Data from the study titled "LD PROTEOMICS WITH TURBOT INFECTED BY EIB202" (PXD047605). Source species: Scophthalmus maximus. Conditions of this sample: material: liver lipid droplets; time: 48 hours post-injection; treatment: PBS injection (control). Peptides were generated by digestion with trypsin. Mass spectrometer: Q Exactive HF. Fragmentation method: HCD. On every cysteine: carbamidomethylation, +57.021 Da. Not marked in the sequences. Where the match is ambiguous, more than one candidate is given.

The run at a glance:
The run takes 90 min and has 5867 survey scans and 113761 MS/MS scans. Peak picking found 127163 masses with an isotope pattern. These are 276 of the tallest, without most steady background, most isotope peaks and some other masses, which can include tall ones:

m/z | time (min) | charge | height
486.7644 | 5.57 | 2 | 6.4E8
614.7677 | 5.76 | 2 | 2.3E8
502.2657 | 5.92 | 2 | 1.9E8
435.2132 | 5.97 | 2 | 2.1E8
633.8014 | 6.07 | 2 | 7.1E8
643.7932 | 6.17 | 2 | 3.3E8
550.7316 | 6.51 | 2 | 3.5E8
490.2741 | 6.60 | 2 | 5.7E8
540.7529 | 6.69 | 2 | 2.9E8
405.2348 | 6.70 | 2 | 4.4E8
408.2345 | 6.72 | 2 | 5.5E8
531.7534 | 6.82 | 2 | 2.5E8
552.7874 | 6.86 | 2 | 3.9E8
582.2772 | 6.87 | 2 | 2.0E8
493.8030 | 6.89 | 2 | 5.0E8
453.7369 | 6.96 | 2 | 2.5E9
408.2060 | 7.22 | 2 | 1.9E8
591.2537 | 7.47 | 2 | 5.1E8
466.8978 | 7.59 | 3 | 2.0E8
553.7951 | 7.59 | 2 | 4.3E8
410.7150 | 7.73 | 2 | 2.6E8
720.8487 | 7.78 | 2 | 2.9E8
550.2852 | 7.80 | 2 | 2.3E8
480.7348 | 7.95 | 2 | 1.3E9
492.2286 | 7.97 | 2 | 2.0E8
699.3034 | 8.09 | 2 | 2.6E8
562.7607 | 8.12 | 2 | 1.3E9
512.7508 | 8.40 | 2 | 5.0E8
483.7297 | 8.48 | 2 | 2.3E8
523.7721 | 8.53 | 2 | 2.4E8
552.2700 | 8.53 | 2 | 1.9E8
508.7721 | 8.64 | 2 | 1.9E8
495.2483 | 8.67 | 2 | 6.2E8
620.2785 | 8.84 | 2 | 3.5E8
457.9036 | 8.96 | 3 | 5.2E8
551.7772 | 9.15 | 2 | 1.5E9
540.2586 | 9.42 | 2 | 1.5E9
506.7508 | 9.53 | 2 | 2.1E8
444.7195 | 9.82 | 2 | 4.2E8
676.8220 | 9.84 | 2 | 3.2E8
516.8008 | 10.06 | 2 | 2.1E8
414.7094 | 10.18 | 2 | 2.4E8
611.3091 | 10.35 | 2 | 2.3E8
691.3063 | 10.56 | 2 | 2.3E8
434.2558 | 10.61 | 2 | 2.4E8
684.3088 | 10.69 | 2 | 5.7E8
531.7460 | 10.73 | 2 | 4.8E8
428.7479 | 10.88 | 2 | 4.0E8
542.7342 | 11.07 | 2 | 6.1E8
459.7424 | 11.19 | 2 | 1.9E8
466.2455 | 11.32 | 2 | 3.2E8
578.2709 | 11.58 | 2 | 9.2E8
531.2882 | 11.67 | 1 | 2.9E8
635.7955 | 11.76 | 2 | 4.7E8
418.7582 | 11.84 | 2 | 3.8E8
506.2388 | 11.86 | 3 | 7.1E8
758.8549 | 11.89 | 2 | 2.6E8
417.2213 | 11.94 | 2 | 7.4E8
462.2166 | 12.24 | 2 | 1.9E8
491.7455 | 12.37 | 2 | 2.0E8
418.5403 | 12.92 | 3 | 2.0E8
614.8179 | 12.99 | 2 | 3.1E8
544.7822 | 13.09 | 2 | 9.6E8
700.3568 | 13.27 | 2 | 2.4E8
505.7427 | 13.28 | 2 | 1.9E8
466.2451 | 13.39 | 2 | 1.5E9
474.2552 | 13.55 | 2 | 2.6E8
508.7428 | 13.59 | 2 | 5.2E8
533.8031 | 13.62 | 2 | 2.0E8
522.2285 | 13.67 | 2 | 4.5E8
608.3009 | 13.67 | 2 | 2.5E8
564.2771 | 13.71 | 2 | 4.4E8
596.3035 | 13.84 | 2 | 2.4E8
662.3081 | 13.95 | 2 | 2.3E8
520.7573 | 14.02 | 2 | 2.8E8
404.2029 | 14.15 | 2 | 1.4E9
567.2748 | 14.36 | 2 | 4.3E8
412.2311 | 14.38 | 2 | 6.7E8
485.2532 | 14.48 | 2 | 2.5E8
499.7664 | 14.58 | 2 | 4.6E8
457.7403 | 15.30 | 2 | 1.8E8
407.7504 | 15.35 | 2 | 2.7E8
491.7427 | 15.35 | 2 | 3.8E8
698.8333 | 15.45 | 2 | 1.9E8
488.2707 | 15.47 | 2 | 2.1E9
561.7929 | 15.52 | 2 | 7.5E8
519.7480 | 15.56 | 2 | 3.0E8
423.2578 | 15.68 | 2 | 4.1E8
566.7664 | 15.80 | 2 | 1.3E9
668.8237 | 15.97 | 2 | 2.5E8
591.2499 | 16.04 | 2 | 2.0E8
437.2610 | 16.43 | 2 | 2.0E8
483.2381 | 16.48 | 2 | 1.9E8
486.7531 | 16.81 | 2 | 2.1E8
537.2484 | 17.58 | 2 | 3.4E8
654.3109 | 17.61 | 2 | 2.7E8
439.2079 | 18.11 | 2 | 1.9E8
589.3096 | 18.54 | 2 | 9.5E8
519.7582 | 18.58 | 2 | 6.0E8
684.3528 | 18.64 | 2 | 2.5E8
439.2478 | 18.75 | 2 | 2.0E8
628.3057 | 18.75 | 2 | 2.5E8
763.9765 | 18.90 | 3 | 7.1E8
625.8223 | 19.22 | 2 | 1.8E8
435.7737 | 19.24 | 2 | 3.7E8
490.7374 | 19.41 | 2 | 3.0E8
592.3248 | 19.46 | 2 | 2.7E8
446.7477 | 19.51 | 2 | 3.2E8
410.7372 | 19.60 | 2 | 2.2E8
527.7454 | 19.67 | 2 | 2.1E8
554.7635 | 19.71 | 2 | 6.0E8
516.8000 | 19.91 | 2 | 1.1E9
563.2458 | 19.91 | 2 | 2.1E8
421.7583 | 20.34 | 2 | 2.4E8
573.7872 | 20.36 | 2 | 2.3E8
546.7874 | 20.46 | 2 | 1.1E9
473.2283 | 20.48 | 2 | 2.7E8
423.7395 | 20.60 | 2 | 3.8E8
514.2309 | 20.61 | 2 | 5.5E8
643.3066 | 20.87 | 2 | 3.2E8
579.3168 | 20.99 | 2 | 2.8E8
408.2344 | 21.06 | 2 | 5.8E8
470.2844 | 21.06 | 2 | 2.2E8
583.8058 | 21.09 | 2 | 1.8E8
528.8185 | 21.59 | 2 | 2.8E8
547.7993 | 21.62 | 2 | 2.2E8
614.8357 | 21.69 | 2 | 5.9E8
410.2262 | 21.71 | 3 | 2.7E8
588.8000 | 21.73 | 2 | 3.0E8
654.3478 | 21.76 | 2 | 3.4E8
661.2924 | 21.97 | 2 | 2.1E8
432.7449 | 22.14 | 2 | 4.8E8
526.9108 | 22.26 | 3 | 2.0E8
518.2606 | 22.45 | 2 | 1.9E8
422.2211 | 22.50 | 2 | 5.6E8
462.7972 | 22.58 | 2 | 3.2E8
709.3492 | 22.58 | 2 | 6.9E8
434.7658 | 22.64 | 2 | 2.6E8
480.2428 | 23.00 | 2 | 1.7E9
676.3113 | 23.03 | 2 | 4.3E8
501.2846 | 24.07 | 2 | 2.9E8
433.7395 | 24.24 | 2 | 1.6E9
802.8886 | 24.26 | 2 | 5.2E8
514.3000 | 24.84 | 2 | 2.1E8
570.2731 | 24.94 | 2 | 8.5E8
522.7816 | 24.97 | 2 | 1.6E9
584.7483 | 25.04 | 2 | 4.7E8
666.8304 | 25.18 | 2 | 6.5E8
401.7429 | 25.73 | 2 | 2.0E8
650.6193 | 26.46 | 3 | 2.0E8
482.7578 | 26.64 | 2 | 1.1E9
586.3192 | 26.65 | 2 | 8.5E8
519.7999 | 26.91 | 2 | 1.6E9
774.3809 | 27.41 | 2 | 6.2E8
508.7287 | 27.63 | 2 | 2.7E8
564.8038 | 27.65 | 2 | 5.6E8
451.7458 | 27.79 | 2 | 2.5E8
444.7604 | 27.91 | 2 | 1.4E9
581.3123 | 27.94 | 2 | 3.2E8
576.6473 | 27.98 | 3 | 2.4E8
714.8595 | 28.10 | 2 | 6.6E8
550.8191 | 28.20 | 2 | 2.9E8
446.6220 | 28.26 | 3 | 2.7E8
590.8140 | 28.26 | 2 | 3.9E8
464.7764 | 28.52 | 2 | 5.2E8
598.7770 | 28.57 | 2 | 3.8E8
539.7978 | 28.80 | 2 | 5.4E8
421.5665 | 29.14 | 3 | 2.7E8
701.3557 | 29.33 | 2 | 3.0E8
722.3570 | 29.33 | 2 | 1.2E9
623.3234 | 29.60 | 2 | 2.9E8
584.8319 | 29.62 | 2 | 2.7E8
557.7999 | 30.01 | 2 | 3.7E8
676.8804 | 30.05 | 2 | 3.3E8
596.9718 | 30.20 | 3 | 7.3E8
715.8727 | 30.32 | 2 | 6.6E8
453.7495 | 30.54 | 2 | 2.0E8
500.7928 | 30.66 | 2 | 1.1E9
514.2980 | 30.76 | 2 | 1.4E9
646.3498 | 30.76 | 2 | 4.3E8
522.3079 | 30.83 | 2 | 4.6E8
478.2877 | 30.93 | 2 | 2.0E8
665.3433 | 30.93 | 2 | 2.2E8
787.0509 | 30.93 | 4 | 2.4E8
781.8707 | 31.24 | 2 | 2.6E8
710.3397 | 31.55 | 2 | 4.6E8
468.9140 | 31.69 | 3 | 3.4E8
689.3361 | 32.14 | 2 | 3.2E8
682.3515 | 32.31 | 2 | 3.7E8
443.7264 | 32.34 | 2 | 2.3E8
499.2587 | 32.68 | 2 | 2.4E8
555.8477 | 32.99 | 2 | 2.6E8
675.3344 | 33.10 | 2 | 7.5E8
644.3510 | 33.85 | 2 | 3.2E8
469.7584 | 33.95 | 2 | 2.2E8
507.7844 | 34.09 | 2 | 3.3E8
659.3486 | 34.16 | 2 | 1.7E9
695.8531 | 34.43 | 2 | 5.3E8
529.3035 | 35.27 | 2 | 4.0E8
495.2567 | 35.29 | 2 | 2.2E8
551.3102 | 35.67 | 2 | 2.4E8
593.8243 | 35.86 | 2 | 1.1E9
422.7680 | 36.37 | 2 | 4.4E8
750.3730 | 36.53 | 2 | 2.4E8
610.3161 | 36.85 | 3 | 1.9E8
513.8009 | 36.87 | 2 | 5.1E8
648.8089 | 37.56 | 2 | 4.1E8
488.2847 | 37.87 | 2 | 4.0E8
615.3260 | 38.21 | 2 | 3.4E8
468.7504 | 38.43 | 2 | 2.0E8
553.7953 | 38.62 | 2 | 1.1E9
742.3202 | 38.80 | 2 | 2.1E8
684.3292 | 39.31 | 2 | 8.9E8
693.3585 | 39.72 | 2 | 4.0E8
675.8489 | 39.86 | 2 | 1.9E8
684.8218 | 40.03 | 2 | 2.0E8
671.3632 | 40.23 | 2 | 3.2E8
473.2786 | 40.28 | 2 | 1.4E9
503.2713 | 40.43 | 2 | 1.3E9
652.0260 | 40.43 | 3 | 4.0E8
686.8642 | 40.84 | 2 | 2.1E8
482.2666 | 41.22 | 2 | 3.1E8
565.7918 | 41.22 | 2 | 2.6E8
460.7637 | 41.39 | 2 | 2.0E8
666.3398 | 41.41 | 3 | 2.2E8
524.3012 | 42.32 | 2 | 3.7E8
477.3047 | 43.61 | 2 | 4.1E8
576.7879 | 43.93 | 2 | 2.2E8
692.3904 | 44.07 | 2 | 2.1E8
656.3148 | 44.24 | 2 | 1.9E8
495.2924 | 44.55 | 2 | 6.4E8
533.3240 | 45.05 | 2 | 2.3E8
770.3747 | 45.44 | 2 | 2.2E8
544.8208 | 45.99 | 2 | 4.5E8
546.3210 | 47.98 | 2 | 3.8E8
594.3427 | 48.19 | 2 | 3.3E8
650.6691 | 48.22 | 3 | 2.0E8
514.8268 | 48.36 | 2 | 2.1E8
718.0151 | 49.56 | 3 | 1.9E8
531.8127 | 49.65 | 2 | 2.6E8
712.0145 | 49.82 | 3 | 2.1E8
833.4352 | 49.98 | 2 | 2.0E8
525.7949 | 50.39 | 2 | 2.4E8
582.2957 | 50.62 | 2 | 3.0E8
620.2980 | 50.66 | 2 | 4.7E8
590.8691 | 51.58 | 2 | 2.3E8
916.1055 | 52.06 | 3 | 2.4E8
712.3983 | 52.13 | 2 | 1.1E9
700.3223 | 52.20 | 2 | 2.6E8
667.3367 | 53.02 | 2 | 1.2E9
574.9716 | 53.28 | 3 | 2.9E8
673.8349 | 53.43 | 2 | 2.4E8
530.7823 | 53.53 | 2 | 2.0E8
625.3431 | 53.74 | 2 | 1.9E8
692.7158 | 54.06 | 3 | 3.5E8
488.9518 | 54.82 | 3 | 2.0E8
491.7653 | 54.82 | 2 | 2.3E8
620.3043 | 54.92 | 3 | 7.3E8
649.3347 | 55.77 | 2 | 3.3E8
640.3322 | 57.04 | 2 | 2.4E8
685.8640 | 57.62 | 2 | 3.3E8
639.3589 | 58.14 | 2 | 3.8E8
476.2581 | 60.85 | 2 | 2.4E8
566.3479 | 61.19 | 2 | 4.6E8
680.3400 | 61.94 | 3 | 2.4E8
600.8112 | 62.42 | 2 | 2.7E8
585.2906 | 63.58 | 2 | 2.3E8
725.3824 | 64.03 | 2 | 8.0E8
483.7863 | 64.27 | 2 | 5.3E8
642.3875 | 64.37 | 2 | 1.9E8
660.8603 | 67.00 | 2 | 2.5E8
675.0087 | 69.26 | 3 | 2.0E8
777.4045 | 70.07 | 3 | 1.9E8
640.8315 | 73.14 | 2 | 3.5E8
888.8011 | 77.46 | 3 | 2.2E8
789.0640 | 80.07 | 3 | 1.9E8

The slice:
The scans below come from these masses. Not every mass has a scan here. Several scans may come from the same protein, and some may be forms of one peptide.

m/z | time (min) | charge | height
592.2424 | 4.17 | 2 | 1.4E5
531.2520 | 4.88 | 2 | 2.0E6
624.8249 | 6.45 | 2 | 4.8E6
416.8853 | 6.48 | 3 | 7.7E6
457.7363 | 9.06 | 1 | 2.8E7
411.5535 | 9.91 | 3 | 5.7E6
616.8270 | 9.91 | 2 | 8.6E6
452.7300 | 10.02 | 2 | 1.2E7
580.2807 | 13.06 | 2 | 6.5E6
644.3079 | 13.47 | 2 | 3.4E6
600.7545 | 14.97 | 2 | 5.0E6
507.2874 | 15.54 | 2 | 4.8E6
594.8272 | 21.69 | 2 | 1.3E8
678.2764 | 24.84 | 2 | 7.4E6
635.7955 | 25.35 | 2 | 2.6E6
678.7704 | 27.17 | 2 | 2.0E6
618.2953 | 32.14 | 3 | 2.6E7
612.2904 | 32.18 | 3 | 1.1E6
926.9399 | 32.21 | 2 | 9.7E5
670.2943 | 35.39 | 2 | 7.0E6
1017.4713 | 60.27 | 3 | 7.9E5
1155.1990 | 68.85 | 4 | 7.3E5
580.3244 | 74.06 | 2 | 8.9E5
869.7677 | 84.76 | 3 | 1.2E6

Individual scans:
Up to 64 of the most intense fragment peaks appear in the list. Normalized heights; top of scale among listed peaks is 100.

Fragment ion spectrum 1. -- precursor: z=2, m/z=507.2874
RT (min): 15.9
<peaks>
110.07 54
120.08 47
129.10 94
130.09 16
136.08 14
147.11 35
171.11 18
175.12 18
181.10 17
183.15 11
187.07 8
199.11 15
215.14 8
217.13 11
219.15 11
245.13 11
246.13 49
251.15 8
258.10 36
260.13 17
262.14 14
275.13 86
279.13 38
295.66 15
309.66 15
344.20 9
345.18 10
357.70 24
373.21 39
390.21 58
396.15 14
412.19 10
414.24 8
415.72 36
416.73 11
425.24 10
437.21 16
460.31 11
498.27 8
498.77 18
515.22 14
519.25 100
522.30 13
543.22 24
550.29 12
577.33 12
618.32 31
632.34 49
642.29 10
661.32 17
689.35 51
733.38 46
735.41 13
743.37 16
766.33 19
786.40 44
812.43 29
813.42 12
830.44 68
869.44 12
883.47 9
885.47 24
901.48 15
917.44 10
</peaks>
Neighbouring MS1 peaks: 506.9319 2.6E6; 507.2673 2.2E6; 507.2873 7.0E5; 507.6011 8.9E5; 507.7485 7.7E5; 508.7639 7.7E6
Assignment: KVTYFIDK, firm, 99%
Protein: Uncharacterized protein (SMAX5B_006899, A0A2U9BML5)
Identified fragments:
120.08 → imm. F
129.10 → y1-H2O
130.09 → y1-NH3
136.08 → imm. Y
147.11 → y1
262.14 → y2
498.77 → parent-NH3 2+
735.41 → b6-NH3
786.40 → y6
885.47 → y7
Apparently also in the isolation window: HHPFVAPTLEGGTR, 3+, precursor 506.93. Ions: y1 175.12, b2 275.13, y4 390.21, b4 519.25, b5 618.32, y6 632.34, b6 689.35, y7 733.38, y8 830.44, y9 901.48

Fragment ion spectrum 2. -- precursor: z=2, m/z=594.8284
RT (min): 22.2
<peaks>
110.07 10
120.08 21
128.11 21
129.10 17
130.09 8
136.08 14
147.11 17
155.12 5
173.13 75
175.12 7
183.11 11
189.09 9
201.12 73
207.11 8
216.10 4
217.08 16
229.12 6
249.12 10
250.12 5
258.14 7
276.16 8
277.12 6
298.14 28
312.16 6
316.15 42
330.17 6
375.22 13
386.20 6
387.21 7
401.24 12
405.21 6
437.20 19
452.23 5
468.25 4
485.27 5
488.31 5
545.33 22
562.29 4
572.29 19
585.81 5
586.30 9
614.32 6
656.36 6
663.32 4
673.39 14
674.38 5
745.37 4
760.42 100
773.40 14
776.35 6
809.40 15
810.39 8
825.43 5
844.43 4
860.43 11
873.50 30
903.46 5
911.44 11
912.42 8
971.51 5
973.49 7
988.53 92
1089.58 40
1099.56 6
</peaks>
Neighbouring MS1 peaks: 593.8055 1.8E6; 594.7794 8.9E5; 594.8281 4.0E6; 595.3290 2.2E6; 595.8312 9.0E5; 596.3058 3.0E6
Assignment: VTDISQGLVEK, firm, 99%
Protein: Uncharacterized protein (F2P81_002117, A0A6A4TMF3)
Identified fragments:
129.10 → y1-H2O
130.09 → y1-NH3
147.11 → y1
173.13 → a2
183.11 → b2-H2O
189.09 → int(TD-CO)
201.12 → b2
216.10 → int(SQ)
217.08 → int(TD)
229.12 → int(DI)
258.14 → y2-H2O
276.16 → y2
298.14 → b3-H2O
312.16 → int(TDI-H2O)
316.15 → b3
330.17 → int(TDI)
375.22 → y3
386.20 → int(ISQG)
488.31 → y4
545.33 → y5
656.36 → y6-NH3
673.39 → y6
760.42 → y7
873.50 → y8
971.51 → y9-NH3
988.53 → y9
1089.58 → y10

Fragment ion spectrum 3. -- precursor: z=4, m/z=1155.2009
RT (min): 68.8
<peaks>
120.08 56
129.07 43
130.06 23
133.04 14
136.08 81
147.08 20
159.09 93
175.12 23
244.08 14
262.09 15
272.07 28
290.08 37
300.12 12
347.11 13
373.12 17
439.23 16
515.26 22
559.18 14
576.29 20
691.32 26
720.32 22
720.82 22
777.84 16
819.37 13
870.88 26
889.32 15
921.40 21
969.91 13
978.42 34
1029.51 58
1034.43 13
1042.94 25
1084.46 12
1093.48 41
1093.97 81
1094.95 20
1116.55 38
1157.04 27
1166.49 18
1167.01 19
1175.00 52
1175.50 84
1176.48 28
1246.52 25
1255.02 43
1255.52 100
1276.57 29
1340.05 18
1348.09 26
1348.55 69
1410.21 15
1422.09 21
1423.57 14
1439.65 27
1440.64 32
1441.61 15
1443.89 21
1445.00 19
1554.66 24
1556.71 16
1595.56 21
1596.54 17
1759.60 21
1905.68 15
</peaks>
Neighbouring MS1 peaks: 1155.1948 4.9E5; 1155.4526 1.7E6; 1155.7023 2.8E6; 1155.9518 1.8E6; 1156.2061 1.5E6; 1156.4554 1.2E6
Assignment: ECTGECQYHEFGDYFWCYTENTWDYCSPLQDHTYR, firm, 99%
Protein: Uncharacterized protein (SMAX5B_006899, A0A2U9BML5)
Identified fragments:
120.08 → imm. F
133.04 → imm. C(cam)
136.08 → imm. Y
159.09 → imm. W
175.12 → y1
262.09 → a2
272.07 → b2-H2O
290.08 → b2
373.12 → b3-H2O
439.23 → y3
515.26 → y8 2+
559.18 → b5-H2O
576.29 → y4
691.32 → y5
720.32 → y11 2+
720.82 → y11 2+ isotope
777.84 → y12 2+
819.37 → y6
870.88 → y13 2+
921.40 → y14 2+
969.91 → y15-NH3 2+
978.42 → y15 2+
1029.51 → y8
1034.43 → y16-NH3 2+
1042.94 → y16 2+
1084.46 → y17-H2O 2+
1093.48 → y17 2+
1116.55 → y9
1166.49 → y18-NH3 2+
1175.00 → y18 2+
1175.50 → y18 2+ isotope
1246.52 → y19-NH3 2+
1255.02 → y19 2+
1255.52 → y19 2+ isotope
1276.57 → y10
1439.65 → y11
1440.64 → y11 isotope
1554.66 → y12
1595.56 → b13-H2O
1596.54 → b13-NH3
1759.60 → b14-NH3
1905.68 → b15-H2O

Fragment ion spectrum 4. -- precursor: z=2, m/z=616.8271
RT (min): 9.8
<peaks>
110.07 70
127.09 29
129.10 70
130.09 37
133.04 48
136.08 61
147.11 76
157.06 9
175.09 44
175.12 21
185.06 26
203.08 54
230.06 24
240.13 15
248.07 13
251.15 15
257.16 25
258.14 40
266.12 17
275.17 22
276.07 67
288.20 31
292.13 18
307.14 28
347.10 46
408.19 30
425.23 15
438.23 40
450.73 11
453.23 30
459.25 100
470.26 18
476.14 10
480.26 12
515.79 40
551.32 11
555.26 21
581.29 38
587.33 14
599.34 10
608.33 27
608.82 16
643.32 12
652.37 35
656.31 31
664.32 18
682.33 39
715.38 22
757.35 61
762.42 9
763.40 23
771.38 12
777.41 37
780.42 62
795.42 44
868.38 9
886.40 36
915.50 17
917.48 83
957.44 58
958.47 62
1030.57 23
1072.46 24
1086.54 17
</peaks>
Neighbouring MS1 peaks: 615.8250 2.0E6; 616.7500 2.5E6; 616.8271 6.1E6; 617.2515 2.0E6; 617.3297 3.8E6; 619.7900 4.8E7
Assignment: AMIHQTIYQK, firm, 99%
Protein: Uncharacterized protein (SMAX5B_006899, A0A2U9BML5)
Identified fragments:
110.07 → imm. H
129.10 → y1-H2O
130.09 → y1-NH3
136.08 → imm. Y
147.11 → y1
175.09 → a2
203.08 → b2
251.15 → int(IH)
257.16 → y2-H2O
258.14 → y2-NH3
266.12 → int(HQ)
275.17 → y2
292.13 → int(YQ)
425.23 → a4
438.23 → y3
450.73 → y7-NH3 2+
453.23 → b4
459.25 → y7 2+
480.26 → int(IHQT)
515.79 → y8 2+
551.32 → y4
581.29 → b5
652.37 → y5
664.32 → b6-H2O
682.33 → b6
762.42 → y6-H2O
763.40 → y6-NH3
777.41 → b7-H2O
780.42 → y6
795.42 → b7
917.48 → y7
1030.57 → y8
1086.54 → b9
Apparently also in the isolation window: CDAETTFTCK, 2+, precursor 616.75. Ions: b2 276.07, y2 307.14, b3 347.10, y3 408.19, b4 476.14, y4 555.26, y5 656.31, y6 757.35, y7 886.40, y8 957.44, y9 1072.46

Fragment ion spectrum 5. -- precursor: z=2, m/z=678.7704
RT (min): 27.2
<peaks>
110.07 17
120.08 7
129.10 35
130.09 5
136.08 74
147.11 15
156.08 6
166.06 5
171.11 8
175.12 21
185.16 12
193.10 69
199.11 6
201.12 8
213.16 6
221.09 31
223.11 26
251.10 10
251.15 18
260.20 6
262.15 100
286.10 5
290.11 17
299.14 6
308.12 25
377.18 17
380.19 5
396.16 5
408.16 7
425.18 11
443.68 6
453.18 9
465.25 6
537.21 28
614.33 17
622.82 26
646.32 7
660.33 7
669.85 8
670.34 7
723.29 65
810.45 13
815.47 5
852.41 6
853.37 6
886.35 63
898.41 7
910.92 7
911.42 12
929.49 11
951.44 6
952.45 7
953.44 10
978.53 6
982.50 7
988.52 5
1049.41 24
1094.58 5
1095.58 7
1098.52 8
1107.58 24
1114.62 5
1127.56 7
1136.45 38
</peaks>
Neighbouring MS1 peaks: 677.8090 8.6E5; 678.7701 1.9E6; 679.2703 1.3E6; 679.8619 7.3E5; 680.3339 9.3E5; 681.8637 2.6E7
Assignment: GYSYYWCN[+0.9840]SR, firm, 99%
Protein: Uncharacterized protein (SMAX5B_006899, A0A2U9BML5)
Identified fragments:
136.08 → imm. Y
175.12 → y1
193.10 → a2
221.09 → b2
223.11 → int(YS-CO)
251.10 → int(YS)
262.15 → y2
290.11 → b3-H2O
308.12 → b3
377.18 → y3
443.68 → y6 2+
453.18 → b4-H2O
537.21 → y4
723.29 → y5
886.35 → y6
1049.41 → y7
1136.45 → y8

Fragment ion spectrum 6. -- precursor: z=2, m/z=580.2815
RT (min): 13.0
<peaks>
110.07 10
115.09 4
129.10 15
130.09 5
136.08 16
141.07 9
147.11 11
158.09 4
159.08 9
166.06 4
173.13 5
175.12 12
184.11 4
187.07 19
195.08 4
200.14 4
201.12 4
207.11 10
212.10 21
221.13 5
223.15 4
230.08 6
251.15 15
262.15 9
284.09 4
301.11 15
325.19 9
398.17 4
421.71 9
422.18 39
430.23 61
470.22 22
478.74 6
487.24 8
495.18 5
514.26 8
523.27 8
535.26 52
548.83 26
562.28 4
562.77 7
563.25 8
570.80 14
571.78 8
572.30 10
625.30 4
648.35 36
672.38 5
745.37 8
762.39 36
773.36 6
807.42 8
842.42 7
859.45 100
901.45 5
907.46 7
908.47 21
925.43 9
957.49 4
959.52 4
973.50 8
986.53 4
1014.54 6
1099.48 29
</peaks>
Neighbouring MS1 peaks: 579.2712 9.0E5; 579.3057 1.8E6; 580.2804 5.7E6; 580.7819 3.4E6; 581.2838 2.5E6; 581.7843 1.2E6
Assignment: ADNPNLICSR, firm, 99%
Protein: Uncharacterized protein (SMAX5B_006899, A0A2U9BML5)
Identified fragments:
158.09 → y1-NH3
159.08 → a2
175.12 → y1
184.11 → int(NP-CO)
187.07 → b2
212.10 → int(NP)
230.08 → int(DN)
262.15 → y2
284.09 → b3-NH3
301.11 → b3
325.19 → int(PNL)
398.17 → b4
421.71 → y7-NH3 2+
422.18 → y3
430.23 → y7 2+
478.74 → y8-NH3 2+
487.24 → y8 2+
495.18 → b5-NH3
535.26 → y4
571.78 → parent-NH3 2+
625.30 → b6
648.35 → y5
745.37 → y6-NH3
762.39 → y6
842.42 → y7-NH3
859.45 → y7
973.50 → y8

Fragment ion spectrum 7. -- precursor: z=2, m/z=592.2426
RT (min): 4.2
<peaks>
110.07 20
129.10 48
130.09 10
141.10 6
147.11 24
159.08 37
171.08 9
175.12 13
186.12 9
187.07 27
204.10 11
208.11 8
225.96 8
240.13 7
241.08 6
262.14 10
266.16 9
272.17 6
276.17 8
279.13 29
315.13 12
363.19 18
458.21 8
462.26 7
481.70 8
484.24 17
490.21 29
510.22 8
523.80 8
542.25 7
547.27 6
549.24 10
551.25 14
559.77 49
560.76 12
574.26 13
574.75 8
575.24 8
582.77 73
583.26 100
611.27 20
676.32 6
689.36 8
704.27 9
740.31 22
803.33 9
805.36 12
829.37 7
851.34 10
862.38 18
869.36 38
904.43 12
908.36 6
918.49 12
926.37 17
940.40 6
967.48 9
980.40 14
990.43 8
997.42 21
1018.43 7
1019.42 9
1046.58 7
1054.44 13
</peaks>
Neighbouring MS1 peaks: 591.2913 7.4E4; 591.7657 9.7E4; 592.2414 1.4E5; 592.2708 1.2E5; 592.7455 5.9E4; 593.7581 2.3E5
Assignment: DAQEETM[+15.9949]SEK, firm, 99%
Protein: Uncharacterized protein (F2P81_002117, A0A6A4TMF3)
Identified fragments:
129.10 → y1-H2O
130.09 → y1-NH3
147.11 → y1
159.08 → a2
187.07 → b2
315.13 → b3
363.19 → y3
490.21 → y8-H2O 2+
510.22 → y4
547.27 → y5-CH4SO
611.27 → y5
676.32 → y6-CH4SO
740.31 → y6
805.36 → y7-CH4SO
851.34 → y7-H2O
869.36 → y7
980.40 → y8-NH3
997.42 → y8

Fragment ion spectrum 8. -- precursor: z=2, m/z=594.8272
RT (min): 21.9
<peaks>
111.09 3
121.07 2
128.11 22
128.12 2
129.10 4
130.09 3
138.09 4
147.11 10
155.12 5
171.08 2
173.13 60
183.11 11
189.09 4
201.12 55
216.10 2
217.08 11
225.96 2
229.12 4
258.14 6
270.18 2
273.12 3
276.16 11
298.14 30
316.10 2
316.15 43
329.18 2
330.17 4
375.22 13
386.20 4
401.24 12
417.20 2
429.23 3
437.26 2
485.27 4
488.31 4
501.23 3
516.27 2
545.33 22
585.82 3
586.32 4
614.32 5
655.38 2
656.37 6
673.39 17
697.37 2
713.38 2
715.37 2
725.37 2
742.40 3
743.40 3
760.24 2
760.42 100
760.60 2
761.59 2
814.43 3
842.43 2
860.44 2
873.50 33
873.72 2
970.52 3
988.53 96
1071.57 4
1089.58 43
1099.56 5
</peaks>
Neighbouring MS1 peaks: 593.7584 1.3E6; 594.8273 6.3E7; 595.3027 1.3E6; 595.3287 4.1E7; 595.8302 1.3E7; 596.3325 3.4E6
Same precursor as scan 2 and at about the same time. Shared peaks include scan 2's y3, y4, y5, y6, y7, y8, y9 and y10.
Assignment: VTDISQGLVEK, firm, 99%
Protein: Uncharacterized protein (F2P81_002117, A0A6A4TMF3)
Identified fragments:
129.10 → y1-H2O
130.09 → y1-NH3
147.11 → y1
173.13 → a2
183.11 → b2-H2O
189.09 → int(TD-CO)
201.12 → b2
216.10 → int(SQ)
217.08 → int(TD)
229.12 → int(DI)
258.14 → y2-H2O
270.18 → int(GLV)
273.12 → int(SQG)
276.16 → y2
298.14 → b3-H2O
316.15 → b3
329.18 → int(ISQ)
330.17 → int(TDI)
375.22 → y3
386.20 → int(ISQG)
401.24 → a4
417.20 → int(TDIS)
429.23 → b4
437.26 → y8 2+
488.31 → y4
516.27 → b5
545.33 → y5
585.82 → parent-H2O 2+
586.32 → parent-H2O 2+ isotope
655.38 → y6-H2O
656.37 → y6-NH3
673.39 → y6
742.40 → y7-H2O
760.42 → y7
814.43 → b8
873.50 → y8
970.52 → y9-H2O
988.53 → y9
1071.57 → y10-H2O
1089.58 → y10

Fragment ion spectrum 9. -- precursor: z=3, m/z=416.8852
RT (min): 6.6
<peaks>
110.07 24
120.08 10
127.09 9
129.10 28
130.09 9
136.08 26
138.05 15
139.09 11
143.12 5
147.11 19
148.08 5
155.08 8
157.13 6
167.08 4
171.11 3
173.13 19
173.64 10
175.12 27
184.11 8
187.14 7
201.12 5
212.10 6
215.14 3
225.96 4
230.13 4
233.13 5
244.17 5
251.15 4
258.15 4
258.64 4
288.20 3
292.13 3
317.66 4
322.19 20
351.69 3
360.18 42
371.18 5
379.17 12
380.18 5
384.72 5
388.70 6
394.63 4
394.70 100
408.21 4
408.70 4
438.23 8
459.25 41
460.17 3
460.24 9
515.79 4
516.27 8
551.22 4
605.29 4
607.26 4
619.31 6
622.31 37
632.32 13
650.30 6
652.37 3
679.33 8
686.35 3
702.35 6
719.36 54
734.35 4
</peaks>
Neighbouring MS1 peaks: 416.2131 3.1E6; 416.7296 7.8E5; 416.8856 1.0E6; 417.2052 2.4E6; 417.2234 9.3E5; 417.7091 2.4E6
Compared with scan 4, this peptide measures about 15.99 Da heavier. Recurring here: scan 4's y1, y3, y5, y7 2+ and y8 2+.
Assignment: AM[+15.9949]IHQTIYQK, firm, 98%
Protein: Uncharacterized protein (SMAX5B_006899, A0A2U9BML5)
Identified fragments:
110.07 → imm. H
129.10 → y1-H2O
130.09 → y1-NH3
136.08 → imm. Y
147.11 → y1
155.08 → b2-CH4SO
258.15 → y2-NH3
438.23 → y3
459.25 → y7 2+
515.79 → y8 2+
652.37 → y5

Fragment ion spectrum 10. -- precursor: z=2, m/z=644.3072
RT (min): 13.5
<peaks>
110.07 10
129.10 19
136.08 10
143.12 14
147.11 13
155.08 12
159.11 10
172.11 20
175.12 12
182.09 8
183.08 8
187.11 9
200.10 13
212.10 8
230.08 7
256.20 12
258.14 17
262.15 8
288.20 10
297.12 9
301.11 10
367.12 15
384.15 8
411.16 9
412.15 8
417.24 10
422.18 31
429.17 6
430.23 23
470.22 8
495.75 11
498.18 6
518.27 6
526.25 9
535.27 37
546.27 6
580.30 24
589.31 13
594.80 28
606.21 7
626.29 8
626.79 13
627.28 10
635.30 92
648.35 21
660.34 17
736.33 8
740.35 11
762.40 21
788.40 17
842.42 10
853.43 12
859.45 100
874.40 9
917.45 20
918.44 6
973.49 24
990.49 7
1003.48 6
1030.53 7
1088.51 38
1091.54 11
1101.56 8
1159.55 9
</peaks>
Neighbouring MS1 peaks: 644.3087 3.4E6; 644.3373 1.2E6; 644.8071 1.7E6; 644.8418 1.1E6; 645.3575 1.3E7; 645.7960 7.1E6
Relative to scan 6, this peptide measures about 128.05 Da heavier. The peaks in common include that scan's y2, y3, y4, y5, y6, y7, y7 2+ and y8. Moved by the same mass: scan 6's b3 to 429.17 (b4 here).
Assignment: QADNPNLICSR, firm, 99%
Protein: Uncharacterized protein (SMAX5B_006899, A0A2U9BML5)
Identified fragments:
172.11 → a2
175.12 → y1
182.09 → b2-H2O
183.08 → b2-NH3
200.10 → b2
212.10 → int(NP)
230.08 → int(DN)
262.15 → y2
297.12 → b3-H2O
301.11 → int(ADN)
411.16 → b4-H2O
412.15 → b4-NH3
422.18 → y3
429.17 → b4
430.23 → y7 2+
535.27 → y4
635.30 → parent-H2O 2+
648.35 → y5
736.33 → b7-NH3
762.40 → y6
842.42 → y7-NH3
859.45 → y7
973.49 → y8
1088.51 → y9
1159.55 → y10

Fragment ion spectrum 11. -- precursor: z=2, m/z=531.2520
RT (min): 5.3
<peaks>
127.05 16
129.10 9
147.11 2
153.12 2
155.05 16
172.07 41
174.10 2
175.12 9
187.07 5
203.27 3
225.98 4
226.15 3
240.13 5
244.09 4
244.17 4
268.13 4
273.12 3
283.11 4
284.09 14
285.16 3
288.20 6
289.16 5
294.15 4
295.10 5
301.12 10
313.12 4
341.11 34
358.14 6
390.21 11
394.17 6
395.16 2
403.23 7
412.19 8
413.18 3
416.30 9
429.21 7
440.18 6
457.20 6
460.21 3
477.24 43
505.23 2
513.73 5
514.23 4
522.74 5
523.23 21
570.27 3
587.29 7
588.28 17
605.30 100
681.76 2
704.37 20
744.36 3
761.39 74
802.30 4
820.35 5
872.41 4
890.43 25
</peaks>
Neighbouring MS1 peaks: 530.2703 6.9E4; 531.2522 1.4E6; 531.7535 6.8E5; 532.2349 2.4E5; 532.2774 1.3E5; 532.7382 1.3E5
Assignment: GNEGVQSTNR, firm, 99%
Protein: Uncharacterized protein (SMAX5B_006899, A0A2U9BML5)
Identified fragments:
155.05 → b2-NH3
172.07 → b2
175.12 → y1
187.07 → int(EG)
244.09 → int(NE)
273.12 → a3
283.11 → b3-H2O
284.09 → b3-NH3
285.16 → int(GVQ)
289.16 → y2
294.15 → y5-H2O 2+
301.12 → b3
341.11 → b4-NH3
358.14 → b4
390.21 → y3
429.21 → a5
440.18 → b5-NH3
457.20 → b5
477.24 → y4
522.74 → parent-NH3 2+
587.29 → y5-H2O
588.28 → y5-NH3
605.30 → y5
704.37 → y6
744.36 → y7-NH3
761.39 → y7
890.43 → y8

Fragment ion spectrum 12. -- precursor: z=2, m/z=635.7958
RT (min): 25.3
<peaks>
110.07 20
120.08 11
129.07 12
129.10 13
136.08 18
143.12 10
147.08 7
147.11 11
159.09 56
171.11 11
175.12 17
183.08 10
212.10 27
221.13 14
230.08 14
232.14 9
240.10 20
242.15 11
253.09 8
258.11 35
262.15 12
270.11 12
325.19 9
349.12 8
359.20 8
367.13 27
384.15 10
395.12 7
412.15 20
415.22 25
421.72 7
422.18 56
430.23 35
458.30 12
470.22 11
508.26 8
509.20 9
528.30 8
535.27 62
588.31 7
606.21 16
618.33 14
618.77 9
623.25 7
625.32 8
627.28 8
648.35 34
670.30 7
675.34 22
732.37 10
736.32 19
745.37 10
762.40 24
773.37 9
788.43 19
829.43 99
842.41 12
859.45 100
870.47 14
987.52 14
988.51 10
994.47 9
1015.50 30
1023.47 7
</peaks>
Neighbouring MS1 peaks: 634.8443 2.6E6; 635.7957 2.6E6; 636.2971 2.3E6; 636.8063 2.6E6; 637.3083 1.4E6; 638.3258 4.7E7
Compared with scan 10, the neutral mass is about 17.02 Da lighter. Shared peaks include scan 10's y1, y2, y3, y4, y5, y6, y7 and y7 2+. Shifted by that mass: scan 10's b2 to 183.08, b4 to 412.15.
Assignment: [-17.0265]-QADNPNLICSR, firm, 99%
Protein: Uncharacterized protein (SMAX5B_006899, A0A2U9BML5)
Identified fragments:
175.12 → y1
183.08 → b2
262.15 → y2
270.11 → a3
325.19 → int(PNL)
384.15 → a4
395.12 → b4-NH3
412.15 → b4
421.72 → y7-NH3 2+
422.18 → y3
430.23 → y7 2+
509.20 → b5
535.27 → y4
606.21 → b6-NH3
623.25 → b6
627.28 → parent-NH3 2+
648.35 → y5
736.32 → b7
745.37 → y6-NH3
762.40 → y6
842.41 → y7-NH3
859.45 → y7

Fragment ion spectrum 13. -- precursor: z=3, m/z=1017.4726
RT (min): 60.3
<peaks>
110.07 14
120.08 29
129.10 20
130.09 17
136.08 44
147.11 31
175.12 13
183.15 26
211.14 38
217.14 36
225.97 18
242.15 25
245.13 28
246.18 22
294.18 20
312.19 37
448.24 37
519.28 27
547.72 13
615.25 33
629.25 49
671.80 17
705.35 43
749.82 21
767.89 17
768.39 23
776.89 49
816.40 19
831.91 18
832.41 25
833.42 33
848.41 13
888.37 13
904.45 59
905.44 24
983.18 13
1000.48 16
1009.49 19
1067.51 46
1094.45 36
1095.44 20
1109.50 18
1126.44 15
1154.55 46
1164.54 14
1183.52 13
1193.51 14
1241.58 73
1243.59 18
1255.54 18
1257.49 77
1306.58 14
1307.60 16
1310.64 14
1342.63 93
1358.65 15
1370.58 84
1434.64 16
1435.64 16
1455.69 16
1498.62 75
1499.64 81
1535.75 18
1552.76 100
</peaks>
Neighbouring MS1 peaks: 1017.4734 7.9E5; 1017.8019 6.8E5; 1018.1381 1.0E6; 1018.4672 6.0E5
Assignment: MLASM[+15.9949]YHDEYIQPLTSSYAQWASDVK, firm, 98%
Protein: Uncharacterized protein (F2P81_002117, A0A6A4TMF3)
Identified fragments:
110.07 → imm. H
129.10 → y1-H2O
130.09 → y1-NH3
136.08 → imm. Y
147.11 → y1
183.15 → int(PL-CO)
211.14 → int(PL)
217.14 → a2
242.15 → int(IQ)
245.13 → b2
246.18 → y2
294.18 → int(PLT-H2O)
312.19 → int(PLT)
448.24 → y4
519.28 → y5
547.72 → b9 2+
629.25 → b10 2+
705.35 → y6
749.82 → b12 2+
767.89 → y14-H2O 2+
768.39 → y14-H2O 2+ isotope
776.89 → y14 2+
816.40 → y7-NH3
831.91 → y15-H2O 2+
832.41 → y15-NH3 2+
833.42 → y7
904.45 → y8
1067.51 → y9
1109.50 → b19 2+
1154.55 → y10
1241.58 → y11
1257.49 → b10
1306.58 → b11-CH4SO
1342.63 → y12
1370.58 → b11
1434.64 → b12-CH4SO
1435.64 → b12-CH4SO isotope
1455.69 → y13
1498.62 → b12
1499.64 → b12 isotope
1535.75 → y14-NH3
1552.76 → y14

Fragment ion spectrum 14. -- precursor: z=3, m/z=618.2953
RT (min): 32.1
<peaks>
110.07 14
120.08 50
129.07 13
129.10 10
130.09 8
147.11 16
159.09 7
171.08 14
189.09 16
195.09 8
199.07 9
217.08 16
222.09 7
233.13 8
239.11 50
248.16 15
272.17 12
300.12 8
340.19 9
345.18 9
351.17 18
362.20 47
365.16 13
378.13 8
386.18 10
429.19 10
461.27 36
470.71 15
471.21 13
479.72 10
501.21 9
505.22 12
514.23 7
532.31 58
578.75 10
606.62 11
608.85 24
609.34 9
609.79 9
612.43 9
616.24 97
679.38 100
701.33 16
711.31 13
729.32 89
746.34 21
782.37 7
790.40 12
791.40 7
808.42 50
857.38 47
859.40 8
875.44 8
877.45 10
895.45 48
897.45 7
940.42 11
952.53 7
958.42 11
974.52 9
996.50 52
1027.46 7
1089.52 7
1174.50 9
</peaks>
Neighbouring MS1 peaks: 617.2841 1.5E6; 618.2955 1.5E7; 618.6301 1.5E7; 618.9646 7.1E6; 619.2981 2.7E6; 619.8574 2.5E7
Assignment: THFDDLQTSEFAVNTK, firm, 99%
Protein: a variant or close relative of Uncharacterized protein (F2P81_002117, A0A6A4TMF3)
Identified fragments:
110.07 → imm. H
120.08 → imm. F
129.10 → y1-H2O
130.09 → y1-NH3
147.11 → y1
171.08 → int(TS-H2O)
189.09 → int(TS)
199.07 → int(SE-H2O)
217.08 → int(SE)
239.11 → b2
248.16 → y2
340.19 → y6 2+
345.18 → y3-NH3
362.20 → y3
365.16 → b6 2+
378.13 → int(FDD)
386.18 → b3
429.19 → b7 2+
461.27 → y4
470.71 → b8-H2O 2+
471.21 → b8-NH3 2+
479.72 → b8 2+
501.21 → b4
514.23 → b9-H2O 2+
532.31 → y5
578.75 → b10-H2O 2+
616.24 → b5
679.38 → y6
701.33 → a6
711.31 → b6-H2O
729.32 → b6
746.34 → b13 2+
790.40 → y7-H2O
791.40 → y7-NH3
808.42 → y7
857.38 → b7
877.45 → y8-H2O
895.45 → y8
940.42 → b8-H2O
958.42 → b8
996.50 → y9
1174.50 → b10

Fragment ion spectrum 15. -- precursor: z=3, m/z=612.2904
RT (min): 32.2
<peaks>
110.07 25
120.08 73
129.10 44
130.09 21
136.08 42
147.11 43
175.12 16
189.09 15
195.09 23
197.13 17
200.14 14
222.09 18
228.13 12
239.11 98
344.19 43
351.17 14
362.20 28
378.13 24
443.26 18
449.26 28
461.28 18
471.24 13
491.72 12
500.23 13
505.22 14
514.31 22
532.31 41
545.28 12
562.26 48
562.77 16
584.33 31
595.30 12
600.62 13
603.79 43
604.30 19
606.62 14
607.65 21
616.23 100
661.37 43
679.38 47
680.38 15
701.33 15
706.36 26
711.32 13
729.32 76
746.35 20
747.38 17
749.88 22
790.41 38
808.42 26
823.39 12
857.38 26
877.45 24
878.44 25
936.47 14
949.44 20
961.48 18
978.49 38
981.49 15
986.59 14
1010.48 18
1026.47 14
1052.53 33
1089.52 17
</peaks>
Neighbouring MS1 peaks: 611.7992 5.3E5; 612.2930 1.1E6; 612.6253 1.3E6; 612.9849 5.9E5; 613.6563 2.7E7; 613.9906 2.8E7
Compared with scan 14, this peptide measures about 18.01 Da lighter. Shared peaks include scan 14's b5, b6, b7, y1, y3, y5, y6 and y7. Moved by the same mass: scan 14's y8 to 877.45, y9 to 978.49.
Assignment: THFDDLQTS[-18.0106]EFAVNTK, tentative, 60% / THFDDLQT[-18.0106]SEFAVNTK, speculative, 10% / THFDDLQTSEFAVNT[-18.0106]K, speculative, 10% / THFDDLQTSE[-18.0106]FAVNTK, speculative, 5%
Positional isomers that this scan does not fully resolve.
Protein: a variant or close relative of Uncharacterized protein (F2P81_002117, A0A6A4TMF3)
Identified fragments (best match):
110.07 → imm. H
120.08 → imm. F
129.10 → y1-H2O
130.09 → y1-NH3
147.11 → y1
239.11 → b2
344.19 → y3-H2O
362.20 → y3
378.13 → int(FDD)
443.26 → y4-H2O
505.22 → b9-H2O 2+
532.31 → y5
606.62 → parent-NH3 3+
616.23 → b5
661.37 → y6-H2O
679.38 → y6
701.33 → a6
729.32 → b6
790.41 → y7-H2O
808.42 → y7
857.38 → b7
877.45 → y8
878.44 → y8 isotope
978.49 → y9
1089.52 → y10-NH3

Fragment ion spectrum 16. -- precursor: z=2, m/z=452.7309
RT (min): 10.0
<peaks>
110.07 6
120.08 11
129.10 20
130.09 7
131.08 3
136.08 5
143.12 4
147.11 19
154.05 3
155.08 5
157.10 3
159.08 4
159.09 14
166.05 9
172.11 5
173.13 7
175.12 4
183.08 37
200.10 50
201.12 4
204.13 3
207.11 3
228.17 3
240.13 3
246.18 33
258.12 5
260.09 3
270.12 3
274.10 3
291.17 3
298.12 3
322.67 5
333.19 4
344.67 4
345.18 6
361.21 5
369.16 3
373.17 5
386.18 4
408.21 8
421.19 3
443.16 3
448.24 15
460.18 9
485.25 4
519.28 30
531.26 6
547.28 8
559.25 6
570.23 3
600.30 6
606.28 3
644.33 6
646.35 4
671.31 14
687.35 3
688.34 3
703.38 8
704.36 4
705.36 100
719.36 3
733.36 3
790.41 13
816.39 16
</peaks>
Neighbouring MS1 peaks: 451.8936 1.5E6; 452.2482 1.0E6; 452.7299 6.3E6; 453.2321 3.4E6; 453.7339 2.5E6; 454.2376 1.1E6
Relative to scan 13, the neutral mass is about 2145.95 Da lighter. Shared peaks include that scan's y1, y2, y4, y5 and y6.
Assignment: AQWASDVK, firm, 99%
Protein: Uncharacterized protein (F2P81_002117, A0A6A4TMF3)
Identified fragments:
129.10 → y1-H2O
130.09 → y1-NH3
131.08 → int(AS-CO)
147.11 → y1
159.08 → int(AS)
159.09 → imm. W
172.11 → a2
183.08 → b2-NH3
200.10 → b2
228.17 → y2-H2O
246.18 → y2
258.12 → int(WA)
274.10 → int(ASD)
344.67 → y6-NH3 2+
361.21 → y3
369.16 → b3-NH3
373.17 → int(ASDV)
386.18 → b3
408.21 → y7-H2O 2+
448.24 → y4
460.18 → int(WASD)
519.28 → y5
687.35 → y6-H2O
705.36 → y6
816.39 → y7-NH3

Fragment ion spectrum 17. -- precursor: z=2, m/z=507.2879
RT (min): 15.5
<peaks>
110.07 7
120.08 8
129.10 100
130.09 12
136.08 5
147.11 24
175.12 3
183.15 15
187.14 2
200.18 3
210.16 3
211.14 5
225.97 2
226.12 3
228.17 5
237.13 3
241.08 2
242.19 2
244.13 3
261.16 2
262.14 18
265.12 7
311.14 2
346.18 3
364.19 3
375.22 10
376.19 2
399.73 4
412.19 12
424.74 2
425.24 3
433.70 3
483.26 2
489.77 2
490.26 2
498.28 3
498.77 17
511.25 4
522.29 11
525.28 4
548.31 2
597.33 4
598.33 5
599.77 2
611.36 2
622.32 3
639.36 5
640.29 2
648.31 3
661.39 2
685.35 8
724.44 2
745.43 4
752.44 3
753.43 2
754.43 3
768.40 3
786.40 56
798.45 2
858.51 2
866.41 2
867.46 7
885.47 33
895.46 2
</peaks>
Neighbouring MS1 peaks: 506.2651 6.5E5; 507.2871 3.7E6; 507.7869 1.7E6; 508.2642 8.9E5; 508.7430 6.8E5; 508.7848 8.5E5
Same precursor as scan 1 and at about the same time. The peaks in common include scan 1's y1, y2, y6 and y7.
Assignment: KVTYFIDK, firm, 99%
Protein: Uncharacterized protein (SMAX5B_006899, A0A2U9BML5)
Identified fragments:
120.08 → imm. F
129.10 → y1-H2O
130.09 → y1-NH3
136.08 → imm. Y
147.11 → y1
200.18 → a2
210.16 → b2-H2O
211.14 → b2-NH3
228.17 → b2
244.13 → y2-H2O
262.14 → y2
265.12 → int(TY)
311.14 → int(YF)
346.18 → int(VTY-H2O)
364.19 → int(VTY)
375.22 → y3
376.19 → int(FID)
412.19 → int(TYF)
498.28 → parent-H2O 2+
498.77 → parent-NH3 2+
511.25 → int(VTYF)
522.29 → y4
611.36 → a5
622.32 → b5-NH3
639.36 → b5
685.35 → y5
724.44 → a6
752.44 → b6
786.40 → y6
867.46 → b7
885.47 → y7

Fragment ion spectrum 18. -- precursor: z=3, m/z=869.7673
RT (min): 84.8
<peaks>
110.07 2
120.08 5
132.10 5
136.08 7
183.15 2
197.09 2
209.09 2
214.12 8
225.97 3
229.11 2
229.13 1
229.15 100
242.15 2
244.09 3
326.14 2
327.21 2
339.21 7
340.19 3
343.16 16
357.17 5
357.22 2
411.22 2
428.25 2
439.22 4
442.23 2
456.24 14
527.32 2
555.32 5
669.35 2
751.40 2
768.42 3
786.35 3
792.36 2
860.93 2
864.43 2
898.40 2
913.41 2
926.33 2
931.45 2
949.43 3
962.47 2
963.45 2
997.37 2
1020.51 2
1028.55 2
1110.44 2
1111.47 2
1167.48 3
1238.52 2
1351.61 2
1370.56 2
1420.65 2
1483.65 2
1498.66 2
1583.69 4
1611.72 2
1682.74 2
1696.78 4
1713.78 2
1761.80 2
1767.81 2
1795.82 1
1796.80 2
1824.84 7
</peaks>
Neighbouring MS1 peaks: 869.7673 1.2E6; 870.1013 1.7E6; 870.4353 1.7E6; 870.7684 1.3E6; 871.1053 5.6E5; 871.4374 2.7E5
Assignment: VNELVGGVLM[+15.9949]LASMYHDEYIQPL, fair, 80% / VNELVGGVLMLASM[+15.9949]YHDEYIQPL, speculative, 5%
Positional isomers that this scan does not fully resolve.
Protein: Uncharacterized protein (F2P81_002117, A0A6A4TMF3)
Identified fragments (best match):
110.07 → imm. H
132.10 → y1
136.08 → imm. Y
197.09 → b2-NH3
214.12 → b2
229.15 → y2
242.15 → int(IQ)
244.09 → int(NE)
326.14 → b3-NH3
339.21 → y3-H2O
340.19 → y3-NH3
343.16 → b3
428.25 → a4
439.22 → b4-NH3
456.24 → b4
527.32 → a5
555.32 → b5
669.35 → b7
751.40 → b8-NH3
768.42 → b8
1028.55 → b10

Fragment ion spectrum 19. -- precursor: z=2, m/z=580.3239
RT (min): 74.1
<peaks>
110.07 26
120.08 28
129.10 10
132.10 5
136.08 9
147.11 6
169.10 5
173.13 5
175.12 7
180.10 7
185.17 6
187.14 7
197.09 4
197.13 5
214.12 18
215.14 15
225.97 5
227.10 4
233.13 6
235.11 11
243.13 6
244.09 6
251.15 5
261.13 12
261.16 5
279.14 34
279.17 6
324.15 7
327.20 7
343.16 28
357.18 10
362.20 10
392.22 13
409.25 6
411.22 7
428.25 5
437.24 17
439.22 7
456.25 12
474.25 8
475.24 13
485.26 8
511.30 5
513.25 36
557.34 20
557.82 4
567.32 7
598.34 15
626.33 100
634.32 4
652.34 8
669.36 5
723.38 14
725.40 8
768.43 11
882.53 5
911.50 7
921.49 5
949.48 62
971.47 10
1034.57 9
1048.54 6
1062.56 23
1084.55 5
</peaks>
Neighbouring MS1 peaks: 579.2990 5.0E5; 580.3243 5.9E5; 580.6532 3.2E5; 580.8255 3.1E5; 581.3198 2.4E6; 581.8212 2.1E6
Assignment: VNELVGGVLM[+15.9949]L, firm, 99%
Protein: Uncharacterized protein (F2P81_002117, A0A6A4TMF3)
Identified fragments:
132.10 → y1
197.09 → b2-NH3
214.12 → b2
215.14 → y2-CH4SO
261.13 → y2-H2O
279.14 → y2
343.16 → b3
392.22 → y3
428.25 → a4
439.22 → b4-NH3
456.25 → b4
652.34 → b7-NH3
669.36 → b7
768.43 → b8
882.53 → y9-CH4SO

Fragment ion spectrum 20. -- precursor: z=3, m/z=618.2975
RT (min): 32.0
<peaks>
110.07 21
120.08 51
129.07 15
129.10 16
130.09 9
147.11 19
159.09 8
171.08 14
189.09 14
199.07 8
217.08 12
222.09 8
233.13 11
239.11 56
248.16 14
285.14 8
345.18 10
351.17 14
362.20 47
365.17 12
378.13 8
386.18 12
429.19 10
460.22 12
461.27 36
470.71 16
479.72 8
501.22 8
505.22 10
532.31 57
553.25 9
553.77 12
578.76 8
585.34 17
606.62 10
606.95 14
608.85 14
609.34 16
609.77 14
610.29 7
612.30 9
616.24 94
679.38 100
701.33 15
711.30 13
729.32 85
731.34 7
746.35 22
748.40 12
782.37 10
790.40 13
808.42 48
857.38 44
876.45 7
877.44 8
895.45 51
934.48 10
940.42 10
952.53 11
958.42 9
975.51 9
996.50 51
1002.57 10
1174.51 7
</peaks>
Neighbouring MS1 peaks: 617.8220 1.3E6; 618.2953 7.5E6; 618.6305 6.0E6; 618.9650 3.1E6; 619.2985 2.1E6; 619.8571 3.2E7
Same precursor as scan 14 and at about the same time. Shared peaks include that scan's y2, y3, y4, y5, y6, y7, y8 and y9.
Assignment: THFDDLQTSEFAVNTK, firm, 99%
Protein: a variant or close relative of Uncharacterized protein (F2P81_002117, A0A6A4TMF3)
Identified fragments:
110.07 → imm. H
120.08 → imm. F
129.10 → y1-H2O
130.09 → y1-NH3
147.11 → y1
171.08 → int(TS-H2O)
189.09 → int(TS)
199.07 → int(SE-H2O)
217.08 → int(SE)
239.11 → b2
248.16 → y2
285.14 → int(HF)
345.18 → y3-NH3
362.20 → y3
365.17 → b6 2+
378.13 → int(FDD)
386.18 → b3
429.19 → b7 2+
461.27 → y4
470.71 → b8-H2O 2+
479.72 → b8 2+
532.31 → y5
578.76 → b10-H2O 2+
612.30 → parent-H2O 3+
616.24 → b5
679.38 → y6
701.33 → a6
711.30 → b6-H2O
729.32 → b6
746.35 → b13 2+
790.40 → y7-H2O
808.42 → y7
857.38 → b7
877.44 → y8-H2O
895.45 → y8
940.42 → b8-H2O
958.42 → b8
996.50 → y9
1174.51 → b10

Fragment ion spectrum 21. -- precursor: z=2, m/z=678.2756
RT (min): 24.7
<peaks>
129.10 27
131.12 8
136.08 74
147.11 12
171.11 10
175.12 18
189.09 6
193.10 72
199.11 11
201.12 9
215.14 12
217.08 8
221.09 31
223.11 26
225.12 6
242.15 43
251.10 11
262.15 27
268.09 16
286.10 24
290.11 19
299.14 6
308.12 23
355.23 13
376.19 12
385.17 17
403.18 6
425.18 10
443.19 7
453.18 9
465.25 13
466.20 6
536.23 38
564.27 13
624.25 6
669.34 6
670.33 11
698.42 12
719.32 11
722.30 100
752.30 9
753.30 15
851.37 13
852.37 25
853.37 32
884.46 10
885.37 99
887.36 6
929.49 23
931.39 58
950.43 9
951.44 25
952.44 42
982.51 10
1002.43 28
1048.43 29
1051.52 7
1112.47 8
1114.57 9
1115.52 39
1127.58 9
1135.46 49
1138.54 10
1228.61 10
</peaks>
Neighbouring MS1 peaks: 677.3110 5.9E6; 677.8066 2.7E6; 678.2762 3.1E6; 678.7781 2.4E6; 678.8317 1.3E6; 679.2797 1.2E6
Against scan 5, this peptide measures about 0.99 Da lighter. Shared peaks include scan 5's b2, b3, y1 and y2. Moved by the same mass, divided by the ion's charge: scan 5's y3 to 376.19, y4 to 536.23, y5 to 722.30, y6 to 885.37, y6 2+ to 443.19.
Assignment: GYSYYWCNSR, firm, 99%
Protein: Uncharacterized protein (SMAX5B_006899, A0A2U9BML5)
Identified fragments:
136.08 → imm. Y
175.12 → y1
193.10 → a2
221.09 → b2
223.11 → int(YS-CO)
251.10 → int(YS)
262.15 → y2
290.11 → b3-H2O
308.12 → b3
376.19 → y3
443.19 → y6 2+
453.18 → b4-H2O
536.23 → y4
722.30 → y5
885.37 → y6
1048.43 → y7
1135.46 → y8

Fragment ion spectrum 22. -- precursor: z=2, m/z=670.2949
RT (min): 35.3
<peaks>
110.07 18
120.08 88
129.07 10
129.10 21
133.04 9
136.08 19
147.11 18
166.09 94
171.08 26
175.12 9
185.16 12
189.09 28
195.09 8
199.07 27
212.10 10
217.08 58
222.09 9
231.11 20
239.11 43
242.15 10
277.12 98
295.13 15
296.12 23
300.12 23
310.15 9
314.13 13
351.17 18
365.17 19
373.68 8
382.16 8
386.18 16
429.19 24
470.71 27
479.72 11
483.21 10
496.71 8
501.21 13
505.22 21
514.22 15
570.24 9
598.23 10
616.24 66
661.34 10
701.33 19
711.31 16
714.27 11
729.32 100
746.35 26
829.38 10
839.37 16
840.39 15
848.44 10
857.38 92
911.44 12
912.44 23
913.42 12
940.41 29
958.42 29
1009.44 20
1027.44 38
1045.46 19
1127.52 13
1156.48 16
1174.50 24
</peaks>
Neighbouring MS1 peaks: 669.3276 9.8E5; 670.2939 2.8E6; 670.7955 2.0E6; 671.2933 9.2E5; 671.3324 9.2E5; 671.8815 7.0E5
Against scan 14, the neutral mass is about 513.29 Da lighter. Recurring here: scan 14's b5, b6, b6 2+, b7, b7 2+, b8, b8 2+ and b10. Moved by the same mass: that scan's y6 to 166.09 (y1 here), y7 to 295.13 (y2 here), y8 to 382.16 (y3 here), y9 to 483.21 (y4 here).
Assignment: THFDDLQTSEF, firm, 99%
Protein: Uncharacterized protein (F2P81_002117, A0A6A4TMF3)
Identified fragments:
110.07 → imm. H
120.08 → imm. F
166.09 → y1
171.08 → int(TS-H2O)
189.09 → int(TS)
199.07 → int(SE-H2O)
217.08 → int(SE)
239.11 → b2
242.15 → int(LQ)
277.12 → y2-H2O
295.13 → y2
365.17 → b6 2+
382.16 → y3
386.18 → b3
429.19 → b7 2+
470.71 → b8-H2O 2+
479.72 → b8 2+
483.21 → y4
501.21 → b4
514.22 → b9-H2O 2+
598.23 → b5-H2O
616.24 → b5
701.33 → a6
711.31 → b6-H2O
729.32 → b6
829.38 → a7
857.38 → b7
940.41 → b8-H2O
958.42 → b8
1027.44 → b9-H2O
1045.46 → b9
1156.48 → b10-H2O
1174.50 → b10

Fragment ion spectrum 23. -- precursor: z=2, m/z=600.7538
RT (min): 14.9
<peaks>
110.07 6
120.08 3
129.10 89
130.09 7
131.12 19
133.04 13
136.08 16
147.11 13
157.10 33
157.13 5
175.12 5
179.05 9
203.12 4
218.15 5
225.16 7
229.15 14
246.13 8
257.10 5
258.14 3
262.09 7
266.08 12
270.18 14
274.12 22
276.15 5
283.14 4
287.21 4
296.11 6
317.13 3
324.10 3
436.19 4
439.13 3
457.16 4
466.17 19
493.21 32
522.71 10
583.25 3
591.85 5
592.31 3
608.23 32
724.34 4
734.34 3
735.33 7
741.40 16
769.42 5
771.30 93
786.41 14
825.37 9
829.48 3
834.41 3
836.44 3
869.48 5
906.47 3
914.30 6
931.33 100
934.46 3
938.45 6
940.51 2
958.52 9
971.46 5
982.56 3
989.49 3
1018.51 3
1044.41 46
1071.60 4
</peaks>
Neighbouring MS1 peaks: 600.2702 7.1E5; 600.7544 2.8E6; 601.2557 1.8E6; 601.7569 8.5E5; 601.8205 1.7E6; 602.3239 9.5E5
Assignment: GVLCYDGCEK, firm, 99%
Protein: Uncharacterized protein (SMAX5B_006899, A0A2U9BML5)
Identified fragments:
129.10 → a2
130.09 → y1-NH3
133.04 → imm. C(cam)
136.08 → imm. Y
147.11 → y1
157.10 → b2
246.13 → int(LC-CO)
258.14 → y2-H2O
270.18 → b3
274.12 → int(LC)
276.15 → y2
296.11 → y5-NH3 2+
324.10 → int(CY)
436.19 → y3
439.13 → int(CYD)
457.16 → y7-H2O 2+
466.17 → y7 2+
493.21 → y4
522.71 → y8 2+
608.23 → y5
771.30 → y6
914.30 → y7-NH3
931.33 → y7
1044.41 → y8

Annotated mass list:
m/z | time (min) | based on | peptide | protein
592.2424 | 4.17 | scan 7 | DAQEETM[+15.9949]SEK | Uncharacterized protein (A0A6A4TMF3)
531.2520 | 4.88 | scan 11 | GNEGVQSTNR | Uncharacterized protein (A0A2U9BML5)
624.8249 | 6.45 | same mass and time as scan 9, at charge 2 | AM[+15.9949]IHQTIYQK | Uncharacterized protein (A0A2U9BML5)
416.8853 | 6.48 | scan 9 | AM[+15.9949]IHQTIYQK | Uncharacterized protein (A0A2U9BML5)
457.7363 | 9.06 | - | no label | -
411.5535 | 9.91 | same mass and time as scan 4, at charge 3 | AMIHQTIYQK | Uncharacterized protein (A0A2U9BML5)
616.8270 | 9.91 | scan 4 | AMIHQTIYQK | Uncharacterized protein (A0A2U9BML5)
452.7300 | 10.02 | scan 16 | AQWASDVK | Uncharacterized protein (A0A6A4TMF3)
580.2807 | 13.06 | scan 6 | ADNPNLICSR | Uncharacterized protein (A0A2U9BML5)
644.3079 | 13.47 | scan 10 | QADNPNLICSR | Uncharacterized protein (A0A2U9BML5)
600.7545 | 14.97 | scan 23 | GVLCYDGCEK | Uncharacterized protein (A0A2U9BML5)
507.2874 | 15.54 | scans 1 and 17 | KVTYFIDK | Uncharacterized protein (A0A2U9BML5)
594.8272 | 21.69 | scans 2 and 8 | VTDISQGLVEK | Uncharacterized protein (A0A6A4TMF3)
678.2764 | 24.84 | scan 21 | GYSYYWCNSR | Uncharacterized protein (A0A2U9BML5)
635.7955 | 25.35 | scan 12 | [-17.0265]-QADNPNLICSR | Uncharacterized protein (A0A2U9BML5)
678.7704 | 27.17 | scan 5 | GYSYYWCN[+0.9840]SR | Uncharacterized protein (A0A2U9BML5)
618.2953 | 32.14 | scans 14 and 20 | THFDDLQTSEFAVNTK | a variant or close relative of Uncharacterized protein (A0A6A4TMF3)
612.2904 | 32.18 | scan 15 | THFDDLQTS[-18.0106]EFAVNTK (site uncertain) | a variant or close relative of Uncharacterized protein (A0A6A4TMF3)
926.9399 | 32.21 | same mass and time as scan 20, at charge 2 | THFDDLQTSEFAVNTK | a variant or close relative of Uncharacterized protein (A0A6A4TMF3)
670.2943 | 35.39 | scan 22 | THFDDLQTSEF | Uncharacterized protein (A0A6A4TMF3)
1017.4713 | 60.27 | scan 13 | MLASM[+15.9949]YHDEYIQPLTSSYAQWASDVK | Uncharacterized protein (A0A6A4TMF3)
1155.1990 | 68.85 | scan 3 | ECTGECQYHEFGDYFWCYTENTWDYCSPLQDHTYR | Uncharacterized protein (A0A2U9BML5)
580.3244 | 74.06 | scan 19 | VNELVGGVLM[+15.9949]L | Uncharacterized protein (A0A6A4TMF3)
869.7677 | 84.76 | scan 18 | VNELVGGVLM[+15.9949]LASMYHDEYIQPL (site uncertain) | Uncharacterized protein (A0A6A4TMF3)

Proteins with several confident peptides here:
- Scans 1, 3, 4, 5, 6, 9, 10, 11, 12, 17, 21 and 23: 8 peptides of Uncharacterized protein (SMAX5B_006899, A0A2U9BML5). These scans cover residues 55-64, 66-75, 127-171, 220-230 and 247-264 of its 386 residues.
- Scans 2, 7, 8, 13, 14, 15, 16, 18, 19, 20 and 22: 8 peptides of Uncharacterized protein (F2P81_002117, A0A6A4TMF3) or of its close relatives.